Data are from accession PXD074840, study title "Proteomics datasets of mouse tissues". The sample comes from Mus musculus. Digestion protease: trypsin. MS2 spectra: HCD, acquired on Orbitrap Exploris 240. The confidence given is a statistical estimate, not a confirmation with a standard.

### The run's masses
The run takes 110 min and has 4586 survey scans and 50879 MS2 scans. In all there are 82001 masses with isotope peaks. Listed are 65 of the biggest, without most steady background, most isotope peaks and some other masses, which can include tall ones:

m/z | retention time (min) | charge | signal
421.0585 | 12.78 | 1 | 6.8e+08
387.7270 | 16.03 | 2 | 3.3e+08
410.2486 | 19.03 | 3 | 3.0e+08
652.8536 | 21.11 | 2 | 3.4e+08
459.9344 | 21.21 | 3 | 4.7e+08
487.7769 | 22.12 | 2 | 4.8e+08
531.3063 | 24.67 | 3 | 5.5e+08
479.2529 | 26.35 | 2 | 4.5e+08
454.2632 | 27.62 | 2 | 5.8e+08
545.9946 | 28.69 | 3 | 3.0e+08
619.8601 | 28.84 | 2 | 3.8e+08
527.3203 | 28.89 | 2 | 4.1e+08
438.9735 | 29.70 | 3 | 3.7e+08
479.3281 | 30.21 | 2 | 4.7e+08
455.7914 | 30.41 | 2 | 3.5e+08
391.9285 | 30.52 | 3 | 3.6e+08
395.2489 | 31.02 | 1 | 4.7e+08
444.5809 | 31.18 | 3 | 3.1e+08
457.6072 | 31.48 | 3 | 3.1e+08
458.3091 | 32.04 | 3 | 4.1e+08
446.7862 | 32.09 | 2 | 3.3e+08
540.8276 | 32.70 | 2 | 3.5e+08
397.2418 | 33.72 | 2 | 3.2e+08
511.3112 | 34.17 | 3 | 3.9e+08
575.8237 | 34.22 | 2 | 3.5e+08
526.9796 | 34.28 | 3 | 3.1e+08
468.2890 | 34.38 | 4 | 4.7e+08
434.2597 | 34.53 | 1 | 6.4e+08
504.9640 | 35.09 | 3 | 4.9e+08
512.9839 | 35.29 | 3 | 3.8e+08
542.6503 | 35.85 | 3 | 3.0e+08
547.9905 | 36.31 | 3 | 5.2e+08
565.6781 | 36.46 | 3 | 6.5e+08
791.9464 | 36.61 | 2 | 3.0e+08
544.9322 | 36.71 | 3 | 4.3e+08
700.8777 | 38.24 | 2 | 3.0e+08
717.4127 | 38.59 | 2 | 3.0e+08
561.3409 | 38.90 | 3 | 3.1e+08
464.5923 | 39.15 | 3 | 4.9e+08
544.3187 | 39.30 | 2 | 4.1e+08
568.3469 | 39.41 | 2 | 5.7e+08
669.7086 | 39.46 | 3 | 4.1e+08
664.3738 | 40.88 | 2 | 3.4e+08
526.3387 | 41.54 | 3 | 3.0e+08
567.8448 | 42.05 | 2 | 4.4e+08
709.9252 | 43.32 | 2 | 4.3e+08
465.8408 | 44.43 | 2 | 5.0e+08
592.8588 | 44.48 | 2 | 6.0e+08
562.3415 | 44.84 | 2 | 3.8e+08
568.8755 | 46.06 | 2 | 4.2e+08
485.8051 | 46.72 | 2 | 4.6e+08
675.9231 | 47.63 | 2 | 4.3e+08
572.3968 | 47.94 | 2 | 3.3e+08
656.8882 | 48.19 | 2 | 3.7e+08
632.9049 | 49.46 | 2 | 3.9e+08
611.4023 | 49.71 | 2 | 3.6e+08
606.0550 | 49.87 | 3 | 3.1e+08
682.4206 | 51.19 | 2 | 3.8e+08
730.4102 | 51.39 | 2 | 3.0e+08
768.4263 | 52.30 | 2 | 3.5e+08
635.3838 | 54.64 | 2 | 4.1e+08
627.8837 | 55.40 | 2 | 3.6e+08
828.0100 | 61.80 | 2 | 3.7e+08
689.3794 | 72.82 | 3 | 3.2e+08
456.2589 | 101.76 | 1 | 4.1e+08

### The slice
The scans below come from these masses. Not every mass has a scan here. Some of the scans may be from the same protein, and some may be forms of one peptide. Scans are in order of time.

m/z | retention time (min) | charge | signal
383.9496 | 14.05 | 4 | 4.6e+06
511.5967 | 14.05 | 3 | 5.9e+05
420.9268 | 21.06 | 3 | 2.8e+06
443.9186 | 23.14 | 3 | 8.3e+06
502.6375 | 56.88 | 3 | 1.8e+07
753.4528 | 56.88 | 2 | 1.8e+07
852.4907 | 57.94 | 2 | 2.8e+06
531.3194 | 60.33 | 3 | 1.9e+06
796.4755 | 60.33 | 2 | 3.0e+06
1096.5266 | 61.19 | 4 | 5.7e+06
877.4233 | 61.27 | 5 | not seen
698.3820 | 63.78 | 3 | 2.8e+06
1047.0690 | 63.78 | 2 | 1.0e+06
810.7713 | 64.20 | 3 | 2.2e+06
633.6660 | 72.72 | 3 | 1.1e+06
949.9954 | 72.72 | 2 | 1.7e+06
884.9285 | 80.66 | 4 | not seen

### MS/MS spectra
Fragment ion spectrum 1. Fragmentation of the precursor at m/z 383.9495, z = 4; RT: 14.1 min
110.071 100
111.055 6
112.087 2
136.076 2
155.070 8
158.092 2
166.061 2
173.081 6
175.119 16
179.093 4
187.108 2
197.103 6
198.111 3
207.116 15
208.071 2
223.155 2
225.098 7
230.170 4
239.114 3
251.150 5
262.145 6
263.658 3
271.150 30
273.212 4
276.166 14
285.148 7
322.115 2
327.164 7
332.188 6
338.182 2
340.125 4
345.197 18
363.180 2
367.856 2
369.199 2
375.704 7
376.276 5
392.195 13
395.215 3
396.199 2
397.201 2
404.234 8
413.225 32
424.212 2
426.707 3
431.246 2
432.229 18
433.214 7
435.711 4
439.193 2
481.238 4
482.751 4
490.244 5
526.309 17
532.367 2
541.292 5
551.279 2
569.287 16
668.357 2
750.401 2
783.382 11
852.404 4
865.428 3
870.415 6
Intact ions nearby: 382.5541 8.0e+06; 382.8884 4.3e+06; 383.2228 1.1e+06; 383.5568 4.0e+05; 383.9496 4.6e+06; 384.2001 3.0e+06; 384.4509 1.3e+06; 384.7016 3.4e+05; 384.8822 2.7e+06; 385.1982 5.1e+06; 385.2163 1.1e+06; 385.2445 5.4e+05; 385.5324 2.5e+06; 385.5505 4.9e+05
Suggested sequence: (tmt)-DSHVDSHLHTR
Reliability: secure
Fragment annotation:
ion	m/z
immonium H	110.071
immonium R-NH3	112.087
y1-NH3	158.092
y1	175.119
internal-SH-CO	197.103
y3-H2O++	198.111
y3++	207.116
internal-HL-CO	223.155
internal-SH	225.098
cleaved tag	230.170
internal-HT	239.114
internal-HL	251.150
y4++	263.658
y2	276.166
b3++	285.148
internal-DSH-H2O	322.115
y5++	332.188
internal-SHL	338.182
internal-DSH	340.125
b1	345.197
y9+++	367.856
y6++	375.704
b5++	392.195
y3-H2O	395.215
y3-NH3	396.199
a2	404.234
y3	413.225
y7-H2O++	424.212
b6-H2O++	426.707
b2	432.229
y7++	433.214
b6++	435.711
internal-SHVD	439.193
y8++	482.751
y4	526.309
a3	541.292
y9++	551.279
b3	569.287
b4	668.357
y6	750.401
b5	783.382
b6-H2O	852.404
y7	865.428
b6	870.415

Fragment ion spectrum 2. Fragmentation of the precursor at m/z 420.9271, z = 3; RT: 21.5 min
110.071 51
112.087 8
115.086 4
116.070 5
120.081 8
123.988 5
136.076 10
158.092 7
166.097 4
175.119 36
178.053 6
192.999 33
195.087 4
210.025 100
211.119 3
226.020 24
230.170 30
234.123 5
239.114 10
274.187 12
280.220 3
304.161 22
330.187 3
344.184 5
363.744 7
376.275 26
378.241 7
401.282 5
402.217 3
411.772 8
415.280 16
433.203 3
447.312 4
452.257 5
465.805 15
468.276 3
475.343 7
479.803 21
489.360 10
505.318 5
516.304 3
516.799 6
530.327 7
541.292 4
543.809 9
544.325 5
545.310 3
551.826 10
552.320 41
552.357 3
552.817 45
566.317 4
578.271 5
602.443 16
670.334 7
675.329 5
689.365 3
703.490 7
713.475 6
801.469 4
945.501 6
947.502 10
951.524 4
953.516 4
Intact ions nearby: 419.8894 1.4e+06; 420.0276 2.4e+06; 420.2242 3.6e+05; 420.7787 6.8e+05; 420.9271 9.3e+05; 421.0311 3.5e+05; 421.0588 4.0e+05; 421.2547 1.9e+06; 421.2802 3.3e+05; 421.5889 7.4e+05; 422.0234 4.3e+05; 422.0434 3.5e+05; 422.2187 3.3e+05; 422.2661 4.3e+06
Suggested sequence: (tmt)-DRGEVVK(tmt)
Reliability: uncertain
Fragment annotation:
ion	m/z
immonium R-NH3	112.087
cleaved tag	230.170
b4++	344.184
y1	376.275
y2	475.343
a3	530.327
b3-NH3	541.292
b4-NH3	670.334

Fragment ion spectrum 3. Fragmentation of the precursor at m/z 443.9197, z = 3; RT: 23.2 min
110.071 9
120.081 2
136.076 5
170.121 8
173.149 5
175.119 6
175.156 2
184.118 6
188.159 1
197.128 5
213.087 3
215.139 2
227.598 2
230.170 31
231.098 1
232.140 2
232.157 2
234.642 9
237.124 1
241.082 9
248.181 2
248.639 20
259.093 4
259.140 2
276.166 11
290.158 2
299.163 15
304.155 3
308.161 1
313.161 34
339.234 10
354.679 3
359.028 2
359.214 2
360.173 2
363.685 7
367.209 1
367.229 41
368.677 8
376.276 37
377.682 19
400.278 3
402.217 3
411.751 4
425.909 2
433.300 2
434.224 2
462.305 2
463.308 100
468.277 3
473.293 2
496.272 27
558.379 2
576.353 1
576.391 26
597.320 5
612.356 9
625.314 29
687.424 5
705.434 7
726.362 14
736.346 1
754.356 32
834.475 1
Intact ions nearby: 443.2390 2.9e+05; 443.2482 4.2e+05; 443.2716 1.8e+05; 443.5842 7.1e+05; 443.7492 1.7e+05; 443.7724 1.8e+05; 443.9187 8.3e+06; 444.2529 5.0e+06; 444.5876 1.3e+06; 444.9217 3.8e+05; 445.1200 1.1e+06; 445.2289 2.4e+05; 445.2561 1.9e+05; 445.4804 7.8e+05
Suggested sequence: (tmt)-HEEELSK(tmt)
Reliability: secure
Fragment annotation:
ion	m/z
immonium H	110.071
b1++	184.118
cleaved tag	230.170
internal-EE-CO	231.098
y2++	232.157
internal-EE-H2O	241.082
b2++	248.639
internal-EE	259.093
b3-H2O++	304.155
b3++	313.161
a1	339.234
b1	367.229
b4-H2O++	368.677
y1	376.276
b4++	377.682
b5++	434.224
y2	463.308
a2	468.277
b2	496.272
y3-H2O	558.379
y3	576.391
a3	597.320
b3	625.314
y4-H2O	687.424
y4	705.434
a4	726.362
b4-H2O	736.346
b4	754.356
y5	834.475

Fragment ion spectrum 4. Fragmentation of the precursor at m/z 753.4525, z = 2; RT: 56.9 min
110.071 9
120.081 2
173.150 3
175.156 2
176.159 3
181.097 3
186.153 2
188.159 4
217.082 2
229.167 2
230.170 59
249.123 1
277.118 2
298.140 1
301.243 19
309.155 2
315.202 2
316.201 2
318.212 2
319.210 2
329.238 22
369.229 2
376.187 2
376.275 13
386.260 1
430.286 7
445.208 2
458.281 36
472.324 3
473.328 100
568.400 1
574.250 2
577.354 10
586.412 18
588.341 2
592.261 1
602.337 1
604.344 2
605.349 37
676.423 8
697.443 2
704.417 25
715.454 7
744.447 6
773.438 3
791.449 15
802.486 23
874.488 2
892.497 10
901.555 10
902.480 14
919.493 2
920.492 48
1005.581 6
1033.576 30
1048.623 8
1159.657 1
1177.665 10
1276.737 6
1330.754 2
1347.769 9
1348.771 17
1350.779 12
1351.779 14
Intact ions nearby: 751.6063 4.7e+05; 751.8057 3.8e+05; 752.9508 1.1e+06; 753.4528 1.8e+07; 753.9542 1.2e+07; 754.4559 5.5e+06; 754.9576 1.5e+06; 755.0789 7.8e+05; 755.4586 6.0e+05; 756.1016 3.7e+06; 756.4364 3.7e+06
Suggested sequence: (tmt)-VEFVSELPK(tmt)
Reliability: secure
Fragment annotation:
ion	m/z
immonium F	120.081
internal-SE	217.082
cleaved tag	230.170
internal-EF-CO	249.123
internal-EF	277.118
a1	301.243
b1	329.238
internal-EFV	376.187
y1	376.275
a2	430.286
b2	458.281
y2	473.328
y3-H2O	568.400
a3	577.354
y3	586.412
b3	605.349
a4	676.423
y4-H2O	697.443
b4	704.417
y4	715.454
precursor-H2O++	744.447
b5-H2O	773.438
b5	791.449
y5	802.486
a6	892.497
y6	901.555
b6-H2O	902.480
b6	920.492
a7	1005.581
b7	1033.576
y7	1048.623
y8-H2O	1159.657
y8	1177.665

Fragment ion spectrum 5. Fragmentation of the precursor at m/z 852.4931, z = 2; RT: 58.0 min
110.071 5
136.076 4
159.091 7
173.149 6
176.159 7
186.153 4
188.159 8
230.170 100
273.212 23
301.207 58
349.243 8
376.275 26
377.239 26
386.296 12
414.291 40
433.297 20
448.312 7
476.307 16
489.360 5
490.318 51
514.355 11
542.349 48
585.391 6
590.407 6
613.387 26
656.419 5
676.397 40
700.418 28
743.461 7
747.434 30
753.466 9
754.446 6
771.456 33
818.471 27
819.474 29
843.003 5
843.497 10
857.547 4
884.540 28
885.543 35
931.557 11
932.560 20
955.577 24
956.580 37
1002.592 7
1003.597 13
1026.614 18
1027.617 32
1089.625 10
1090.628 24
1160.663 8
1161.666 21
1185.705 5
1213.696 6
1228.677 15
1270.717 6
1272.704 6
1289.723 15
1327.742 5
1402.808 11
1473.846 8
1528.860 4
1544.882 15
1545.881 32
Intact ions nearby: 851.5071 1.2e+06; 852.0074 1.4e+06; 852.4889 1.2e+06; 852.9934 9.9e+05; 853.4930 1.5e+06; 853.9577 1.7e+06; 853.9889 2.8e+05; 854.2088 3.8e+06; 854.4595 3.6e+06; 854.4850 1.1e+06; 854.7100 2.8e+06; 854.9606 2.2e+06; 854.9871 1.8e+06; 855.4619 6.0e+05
Suggested sequence: (tmt)-FVPTNYYTLK(tmt)
Reliability: probable
Fragment annotation:
ion	m/z
immonium Y	136.076
cleaved tag	230.170
a1	349.243
y1	376.275
b1	377.239
a2	448.312
b2	476.307
y2	489.360
y3	590.407
y4	753.466
y8	1228.677
y9	1327.742

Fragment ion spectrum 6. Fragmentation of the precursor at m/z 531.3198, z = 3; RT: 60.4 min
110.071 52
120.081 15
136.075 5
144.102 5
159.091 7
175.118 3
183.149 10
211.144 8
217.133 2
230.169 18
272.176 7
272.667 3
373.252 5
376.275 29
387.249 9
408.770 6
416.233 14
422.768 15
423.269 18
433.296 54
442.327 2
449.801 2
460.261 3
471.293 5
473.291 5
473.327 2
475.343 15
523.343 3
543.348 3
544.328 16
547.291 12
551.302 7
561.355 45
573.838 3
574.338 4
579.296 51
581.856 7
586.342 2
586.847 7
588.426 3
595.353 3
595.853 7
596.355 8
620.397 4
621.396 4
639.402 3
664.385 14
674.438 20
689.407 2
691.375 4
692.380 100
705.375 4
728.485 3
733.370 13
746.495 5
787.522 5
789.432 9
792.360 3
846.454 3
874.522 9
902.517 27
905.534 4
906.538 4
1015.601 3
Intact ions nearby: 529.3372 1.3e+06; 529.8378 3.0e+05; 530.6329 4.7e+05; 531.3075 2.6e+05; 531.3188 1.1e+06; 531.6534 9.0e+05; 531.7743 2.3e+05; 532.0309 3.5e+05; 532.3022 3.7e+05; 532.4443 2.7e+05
Suggested sequence: (tmt)-TSEWIGTLVK(tmt)
Reliability: probable
Fragment annotation:
ion	m/z
immonium W	159.091
cleaved tag	230.169
y1	376.275
y2	475.343
b3	547.291
y3	588.426
a4	705.375
y5-H2O	728.485
b4	733.370
y5	746.495
b5	846.454

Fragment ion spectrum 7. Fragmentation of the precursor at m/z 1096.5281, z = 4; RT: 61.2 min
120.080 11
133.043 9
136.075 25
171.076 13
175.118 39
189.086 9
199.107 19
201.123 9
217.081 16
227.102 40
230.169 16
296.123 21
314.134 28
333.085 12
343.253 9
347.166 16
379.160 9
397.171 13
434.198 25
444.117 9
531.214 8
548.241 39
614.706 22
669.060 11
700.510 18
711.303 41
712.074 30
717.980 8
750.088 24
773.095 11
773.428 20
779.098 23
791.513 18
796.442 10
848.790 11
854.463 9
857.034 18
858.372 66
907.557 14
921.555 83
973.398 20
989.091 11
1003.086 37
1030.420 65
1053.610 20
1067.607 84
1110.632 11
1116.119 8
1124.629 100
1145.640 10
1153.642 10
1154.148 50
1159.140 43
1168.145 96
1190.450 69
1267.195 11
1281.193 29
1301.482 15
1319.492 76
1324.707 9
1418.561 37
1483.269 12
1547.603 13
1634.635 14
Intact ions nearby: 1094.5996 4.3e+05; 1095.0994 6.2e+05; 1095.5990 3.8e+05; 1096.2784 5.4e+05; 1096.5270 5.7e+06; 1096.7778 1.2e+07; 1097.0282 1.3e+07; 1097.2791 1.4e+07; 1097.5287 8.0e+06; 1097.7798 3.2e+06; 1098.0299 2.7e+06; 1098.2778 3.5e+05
Suggested sequence: (tmt)-IK(tmt)PTRPLGLFMEYENSPESTSEVEC(cam)GDFYNSGDR
Reliability: secure
Fragment annotation:
ion	m/z
immonium F	120.080
immonium C(cam)	133.043
immonium Y	136.075
internal-ST-H2O	171.076
y1	175.118
internal-ST	189.086
internal-PT	199.107
internal-ES	217.081
internal-PE	227.102
cleaved tag	230.169
internal-SPE-H2O	296.123
internal-SPE	314.134
internal-C(cam)GD	333.085
b1	343.253
y3	347.166
y4	434.198
y5-NH3	531.214
y5	548.241
b12+++	614.706
b13+++	669.060
b2	700.510
y6	711.303
b14+++	712.074
b9++	717.980
b15+++	750.088
b16+++	779.098
b10++	791.513
b18+++	854.463
b11++	857.034
y7	858.372
b12++	921.555
y8	973.398
b13++	1003.086
y9	1030.420
b14++	1067.607
b15-NH3++	1116.119
b15++	1124.629
b16-H2O++	1159.140
b16++	1168.145
y10	1190.450
b18++	1281.193
y11-H2O	1301.482
y11	1319.492
b19++	1324.707
y12	1418.561
b22++	1483.269
y13	1547.603
y14	1634.635

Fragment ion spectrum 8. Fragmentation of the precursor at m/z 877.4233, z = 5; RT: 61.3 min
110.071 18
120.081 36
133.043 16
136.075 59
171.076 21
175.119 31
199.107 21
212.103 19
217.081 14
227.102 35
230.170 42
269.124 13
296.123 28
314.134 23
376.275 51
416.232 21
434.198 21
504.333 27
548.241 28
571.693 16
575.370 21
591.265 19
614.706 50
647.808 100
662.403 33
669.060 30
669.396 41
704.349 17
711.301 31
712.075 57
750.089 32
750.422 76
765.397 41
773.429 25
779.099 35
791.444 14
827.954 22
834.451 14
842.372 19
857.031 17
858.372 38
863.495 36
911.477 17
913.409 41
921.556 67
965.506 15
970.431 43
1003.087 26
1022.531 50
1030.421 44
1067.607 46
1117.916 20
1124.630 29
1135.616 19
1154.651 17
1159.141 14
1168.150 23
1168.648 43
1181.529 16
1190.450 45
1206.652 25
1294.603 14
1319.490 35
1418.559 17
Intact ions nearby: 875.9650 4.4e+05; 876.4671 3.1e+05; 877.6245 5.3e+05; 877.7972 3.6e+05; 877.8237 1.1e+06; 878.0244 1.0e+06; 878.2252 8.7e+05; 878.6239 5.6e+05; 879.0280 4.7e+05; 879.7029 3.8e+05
The same neutral mass as scan 7, in a different charge state and at about the same time. Recurring here: scan 7's y4, y5, y6, y7, y9, y10, y11 and y12.
Suggested sequence: (tmt)-IK(tmt)PTRPLGLFMEYENSPESTSEVEC(cam)GDFYNSGDR
Reliability: probable
Fragment annotation:
ion	m/z
immonium F	120.081
immonium C(cam)	133.043
immonium Y	136.075
y1	175.119
internal-PT	199.107
internal-ES	217.081
internal-PE	227.102
cleaved tag	230.170
internal-SPE-H2O	296.123
internal-SPE	314.134
y4	434.198
y5	548.241
b11+++	571.693
b12+++	614.706
b13+++	669.060
b13+++ isotope	669.396
y6	711.301
b14+++	712.075
b15+++	750.089
b15+++ isotope	750.422
b16+++	779.099
b11++	857.031
y7	858.372
b12++	921.556
b13++	1003.087
y9	1030.421
b14++	1067.607
b15++	1124.630
b16-H2O++	1159.141
b16++	1168.150
b16++ isotope	1168.648
y10	1190.450
y11	1319.490
y12	1418.559

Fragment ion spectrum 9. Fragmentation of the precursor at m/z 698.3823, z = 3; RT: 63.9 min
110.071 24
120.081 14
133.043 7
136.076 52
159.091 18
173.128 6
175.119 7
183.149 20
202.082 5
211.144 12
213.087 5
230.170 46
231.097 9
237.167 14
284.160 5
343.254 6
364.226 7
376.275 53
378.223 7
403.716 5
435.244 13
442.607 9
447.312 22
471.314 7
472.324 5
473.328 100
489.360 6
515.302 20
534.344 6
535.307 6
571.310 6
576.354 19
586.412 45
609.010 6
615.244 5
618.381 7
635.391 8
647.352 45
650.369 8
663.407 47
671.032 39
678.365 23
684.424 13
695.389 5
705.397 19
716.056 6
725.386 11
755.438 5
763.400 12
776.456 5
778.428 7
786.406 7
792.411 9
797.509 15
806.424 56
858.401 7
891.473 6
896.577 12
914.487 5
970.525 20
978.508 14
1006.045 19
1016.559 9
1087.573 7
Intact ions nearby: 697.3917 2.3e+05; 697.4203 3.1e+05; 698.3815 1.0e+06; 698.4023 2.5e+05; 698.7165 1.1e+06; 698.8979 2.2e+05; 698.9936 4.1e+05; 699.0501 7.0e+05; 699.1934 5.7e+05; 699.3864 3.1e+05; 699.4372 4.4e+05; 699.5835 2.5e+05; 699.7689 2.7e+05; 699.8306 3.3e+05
Suggested sequence: (tmt)-DLGYQPLVSWEEAK(tmt)
Reliability: secure
Fragment annotation:
ion	m/z
immonium Y	136.076
immonium W	159.091
cleaved tag	230.170
y1	376.275
y2	447.312
b3	515.302
y3	576.354
a4	650.369
b4	678.365
y4	705.397
a5	778.428
b5	806.424
y5	891.473
y6	978.508
b7	1016.559

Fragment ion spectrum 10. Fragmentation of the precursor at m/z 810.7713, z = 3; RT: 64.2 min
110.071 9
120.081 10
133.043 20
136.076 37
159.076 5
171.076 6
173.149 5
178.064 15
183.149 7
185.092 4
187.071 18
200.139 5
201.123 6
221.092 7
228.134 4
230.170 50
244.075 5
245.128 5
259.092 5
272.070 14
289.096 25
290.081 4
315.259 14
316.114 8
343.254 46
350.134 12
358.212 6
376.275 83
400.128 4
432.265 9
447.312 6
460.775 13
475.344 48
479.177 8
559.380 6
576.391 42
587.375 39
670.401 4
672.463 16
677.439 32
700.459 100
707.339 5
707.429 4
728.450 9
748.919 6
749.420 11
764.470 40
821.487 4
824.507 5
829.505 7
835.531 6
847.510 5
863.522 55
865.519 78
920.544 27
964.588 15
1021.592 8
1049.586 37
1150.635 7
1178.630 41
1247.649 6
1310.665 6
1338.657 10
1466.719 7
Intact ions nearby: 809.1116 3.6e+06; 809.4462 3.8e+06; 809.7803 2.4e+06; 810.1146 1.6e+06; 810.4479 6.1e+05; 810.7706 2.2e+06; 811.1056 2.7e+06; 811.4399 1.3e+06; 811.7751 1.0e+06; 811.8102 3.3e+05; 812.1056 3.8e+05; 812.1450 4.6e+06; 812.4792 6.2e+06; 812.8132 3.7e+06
Suggested sequence: (tmt)-LPFIYGEEC(cam)QVTSTTVK(tmt)
Reliability: secure
Fragment annotation:
ion	m/z
immonium F	120.081
immonium C(cam)	133.043
immonium Y	136.076
internal-GE-CO	159.076
internal-GE	187.071
internal-QV-CO	200.139
internal-VT	201.123
internal-YG	221.092
internal-QV	228.134
cleaved tag	230.170
internal-PF	245.128
internal-EE	259.092
internal-EC(cam)-H2O	272.070
internal-C(cam)Q	289.096
internal-EC(cam)	290.081
a1	315.259
internal-GEE	316.114
b1	343.254
internal-YGE	350.134
internal-PFI	358.212
y1	376.275
y2	475.344
internal-YGEE	479.177
a3	559.380
y3	576.391
b3	587.375
a4	672.463
y4	677.439
b4	700.459
internal-PFIYGE	707.339
y5	764.470
a5	835.531
y6-H2O	847.510
b5	863.522
y6	865.519
b6	920.544
y7	964.588
a7	1021.592
b7	1049.586
a8	1150.635
b8	1178.630
a9	1310.665
b9	1338.657
b10	1466.719

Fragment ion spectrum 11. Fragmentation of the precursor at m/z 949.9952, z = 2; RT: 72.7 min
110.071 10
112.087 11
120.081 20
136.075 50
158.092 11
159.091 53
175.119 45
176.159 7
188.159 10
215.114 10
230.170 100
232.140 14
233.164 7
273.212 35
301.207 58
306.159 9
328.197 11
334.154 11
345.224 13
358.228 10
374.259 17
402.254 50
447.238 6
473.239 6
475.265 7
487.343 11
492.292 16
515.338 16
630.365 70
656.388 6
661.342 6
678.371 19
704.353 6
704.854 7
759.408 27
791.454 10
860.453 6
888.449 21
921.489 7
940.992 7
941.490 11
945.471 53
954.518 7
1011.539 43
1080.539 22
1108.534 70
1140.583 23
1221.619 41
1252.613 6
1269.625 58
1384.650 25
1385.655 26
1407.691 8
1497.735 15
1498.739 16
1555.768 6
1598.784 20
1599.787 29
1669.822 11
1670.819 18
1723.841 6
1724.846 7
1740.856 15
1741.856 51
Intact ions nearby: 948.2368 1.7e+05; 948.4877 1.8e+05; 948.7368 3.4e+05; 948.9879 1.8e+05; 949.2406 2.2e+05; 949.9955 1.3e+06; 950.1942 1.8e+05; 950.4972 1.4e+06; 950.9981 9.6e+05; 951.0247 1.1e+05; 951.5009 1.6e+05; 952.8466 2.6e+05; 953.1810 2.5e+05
Suggested sequence: (tmt)-ATIDEEGYIWFLGR
Reliability: secure
Fragment annotation:
ion	m/z
immonium R-NH3	112.087
immonium F	120.081
immonium Y	136.075
y1-NH3	158.092
immonium W	159.091
y1	175.119
y2-NH3	215.114
cleaved tag	230.170
y2	232.140
a1	273.212
b1	301.207
internal-WF-CO	306.159
y3-NH3	328.197
internal-WF	334.154
y3	345.224
a2	374.259
b2	402.254
internal-IWF	447.238
y4-NH3	475.265
a3	487.343
y4	492.292
b3	515.338
b4	630.365
y5-NH3	661.342
y5	678.371
b5	759.408
y6	791.454
a6	860.453
b6	888.449
precursor-H2O++	940.992
precursor-NH3++	941.490
b7	945.471
y7	954.518
y8	1011.539
a8	1080.539
b8	1108.534
y9	1140.583
b9	1221.619
y10	1269.625
y11	1384.650
y11 isotope	1385.655
b10	1407.691
y12	1497.735
y12 isotope	1498.739
y13	1598.784
y13 isotope	1599.787

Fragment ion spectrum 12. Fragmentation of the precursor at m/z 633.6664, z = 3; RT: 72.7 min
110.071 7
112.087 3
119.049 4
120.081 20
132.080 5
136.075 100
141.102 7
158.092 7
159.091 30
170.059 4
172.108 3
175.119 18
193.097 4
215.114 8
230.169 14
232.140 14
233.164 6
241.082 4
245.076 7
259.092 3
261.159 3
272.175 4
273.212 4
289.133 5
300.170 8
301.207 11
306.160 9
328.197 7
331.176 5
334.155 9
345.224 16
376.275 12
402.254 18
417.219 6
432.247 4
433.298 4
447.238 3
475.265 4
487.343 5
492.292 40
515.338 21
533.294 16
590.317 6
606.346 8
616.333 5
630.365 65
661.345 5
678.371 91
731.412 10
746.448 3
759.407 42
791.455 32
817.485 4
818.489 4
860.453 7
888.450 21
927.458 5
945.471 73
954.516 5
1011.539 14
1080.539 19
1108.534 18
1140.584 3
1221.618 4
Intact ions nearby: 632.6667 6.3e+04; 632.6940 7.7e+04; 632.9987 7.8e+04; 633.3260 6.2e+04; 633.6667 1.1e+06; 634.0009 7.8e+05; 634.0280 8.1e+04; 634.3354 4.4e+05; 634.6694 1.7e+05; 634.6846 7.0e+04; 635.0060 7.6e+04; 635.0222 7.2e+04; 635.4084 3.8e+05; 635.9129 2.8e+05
The same neutral mass as scan 11, in a different charge state and at about the same time. Shared peaks include that scan's y2, y3, y4, y5, y6, y7, y8 and y9.
Suggested sequence: (tmt)-ATIDEEGYIWFLGR
Reliability: secure
Fragment annotation:
ion	m/z
immonium R-NH3	112.087
immonium F	120.081
immonium Y	136.075
y1-NH3	158.092
immonium W	159.091
y1	175.119
y2-NH3	215.114
cleaved tag	230.169
y2	232.140
internal-FL-CO	233.164
internal-EE-H2O	241.082
internal-DE	245.076
internal-EE	259.092
internal-FL	261.159
internal-IW-CO	272.175
a1	273.212
internal-IW	300.170
b1	301.207
internal-WF-CO	306.160
y3-NH3	328.197
y5-NH3++	331.176
internal-WF	334.155
y3	345.224
b2	402.254
internal-IWF	447.238
y4-NH3	475.265
a3	487.343
y4	492.292
b3	515.338
b4	630.365
y5-NH3	661.345
y5	678.371
a5	731.412
b5	759.407
y6	791.455
a6	860.453
b6	888.450
b7-H2O	927.458
b7	945.471
y7	954.516
y8	1011.539
a8	1080.539
b8	1108.534
y9	1140.584
b9	1221.618

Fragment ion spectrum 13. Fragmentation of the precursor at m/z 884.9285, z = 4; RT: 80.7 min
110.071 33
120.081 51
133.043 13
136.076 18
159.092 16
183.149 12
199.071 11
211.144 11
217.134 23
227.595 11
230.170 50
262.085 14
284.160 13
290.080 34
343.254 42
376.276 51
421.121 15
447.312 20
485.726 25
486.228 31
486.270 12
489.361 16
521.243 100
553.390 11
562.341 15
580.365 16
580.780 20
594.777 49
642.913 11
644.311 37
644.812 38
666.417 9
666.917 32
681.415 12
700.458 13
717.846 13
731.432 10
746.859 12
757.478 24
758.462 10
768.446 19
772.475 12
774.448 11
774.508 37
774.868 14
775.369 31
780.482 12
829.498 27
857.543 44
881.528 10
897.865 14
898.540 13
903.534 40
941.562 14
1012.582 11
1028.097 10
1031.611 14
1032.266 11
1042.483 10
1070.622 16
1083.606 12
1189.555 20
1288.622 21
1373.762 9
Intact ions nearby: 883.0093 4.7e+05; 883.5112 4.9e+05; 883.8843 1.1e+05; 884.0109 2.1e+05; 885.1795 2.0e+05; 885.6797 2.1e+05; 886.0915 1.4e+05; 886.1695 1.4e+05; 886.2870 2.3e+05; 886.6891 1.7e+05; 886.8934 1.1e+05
Suggested sequence: unassigned

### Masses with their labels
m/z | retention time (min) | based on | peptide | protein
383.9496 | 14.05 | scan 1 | (tmt)-DSHVDSHLHTR | Amt
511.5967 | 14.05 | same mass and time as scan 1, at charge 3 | (tmt)-DSHVDSHLHTR | Amt
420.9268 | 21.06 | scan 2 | (tmt)-DRGEVVK(tmt) (uncertain) | Acsm1, if the peptide is right
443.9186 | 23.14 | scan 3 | (tmt)-HEEELSK(tmt) | Hsd3b5 (or a close relative)
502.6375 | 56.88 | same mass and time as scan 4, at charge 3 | (tmt)-VEFVSELPK(tmt) | Acsm1
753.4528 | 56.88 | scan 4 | (tmt)-VEFVSELPK(tmt) | Acsm1
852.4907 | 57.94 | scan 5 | (tmt)-FVPTNYYTLK(tmt) | Amt
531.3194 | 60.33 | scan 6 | (tmt)-TSEWIGTLVK(tmt) | Hsd3b5
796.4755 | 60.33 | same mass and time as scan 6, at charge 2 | (tmt)-TSEWIGTLVK(tmt) | Hsd3b5
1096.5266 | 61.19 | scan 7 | (tmt)-IK(tmt)PTRPLGLFMEYENSPESTSEVEC(cam)GDFYNSGDR | Acsm1
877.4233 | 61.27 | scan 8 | (tmt)-IK(tmt)PTRPLGLFMEYENSPESTSEVEC(cam)GDFYNSGDR | Acsm1
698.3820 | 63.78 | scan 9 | (tmt)-DLGYQPLVSWEEAK(tmt) | Hsd3b5
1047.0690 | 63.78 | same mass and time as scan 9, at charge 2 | (tmt)-DLGYQPLVSWEEAK(tmt) | Hsd3b5
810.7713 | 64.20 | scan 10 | (tmt)-LPFIYGEEC(cam)QVTSTTVK(tmt) | Hsd3b5
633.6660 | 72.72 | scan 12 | (tmt)-ATIDEEGYIWFLGR | Acsm1
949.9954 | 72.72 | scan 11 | (tmt)-ATIDEEGYIWFLGR | Acsm1
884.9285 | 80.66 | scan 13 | unknown | -

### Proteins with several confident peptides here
- Scans 1 and 5: 2 peptides of Aminomethyltransferase, mitochondrial (Amt, Q8CFA2). These scans cover residues 63-73 and 394-403 of its 403 residues.
- Scans 3, 6, 9 and 10: 4 peptides of NADPH-dependent 3-keto-steroid reductase Hsd3b5 (Hsd3b5, Q61694). These scans cover residues 43-49, 187-203, 337-350 and 353-362 of its 373 residues. 1 of the peptides could also come from a close relative.
- Scans 4, 7, 8, 11 and 12: 3 peptides of Acyl-coenzyme A synthetase ACSM1, mitochondrial (Acsm1, Q91VA0). These scans cover residues 416-463 and 546-554 of its 573 residues. Scan 2 may belong here too.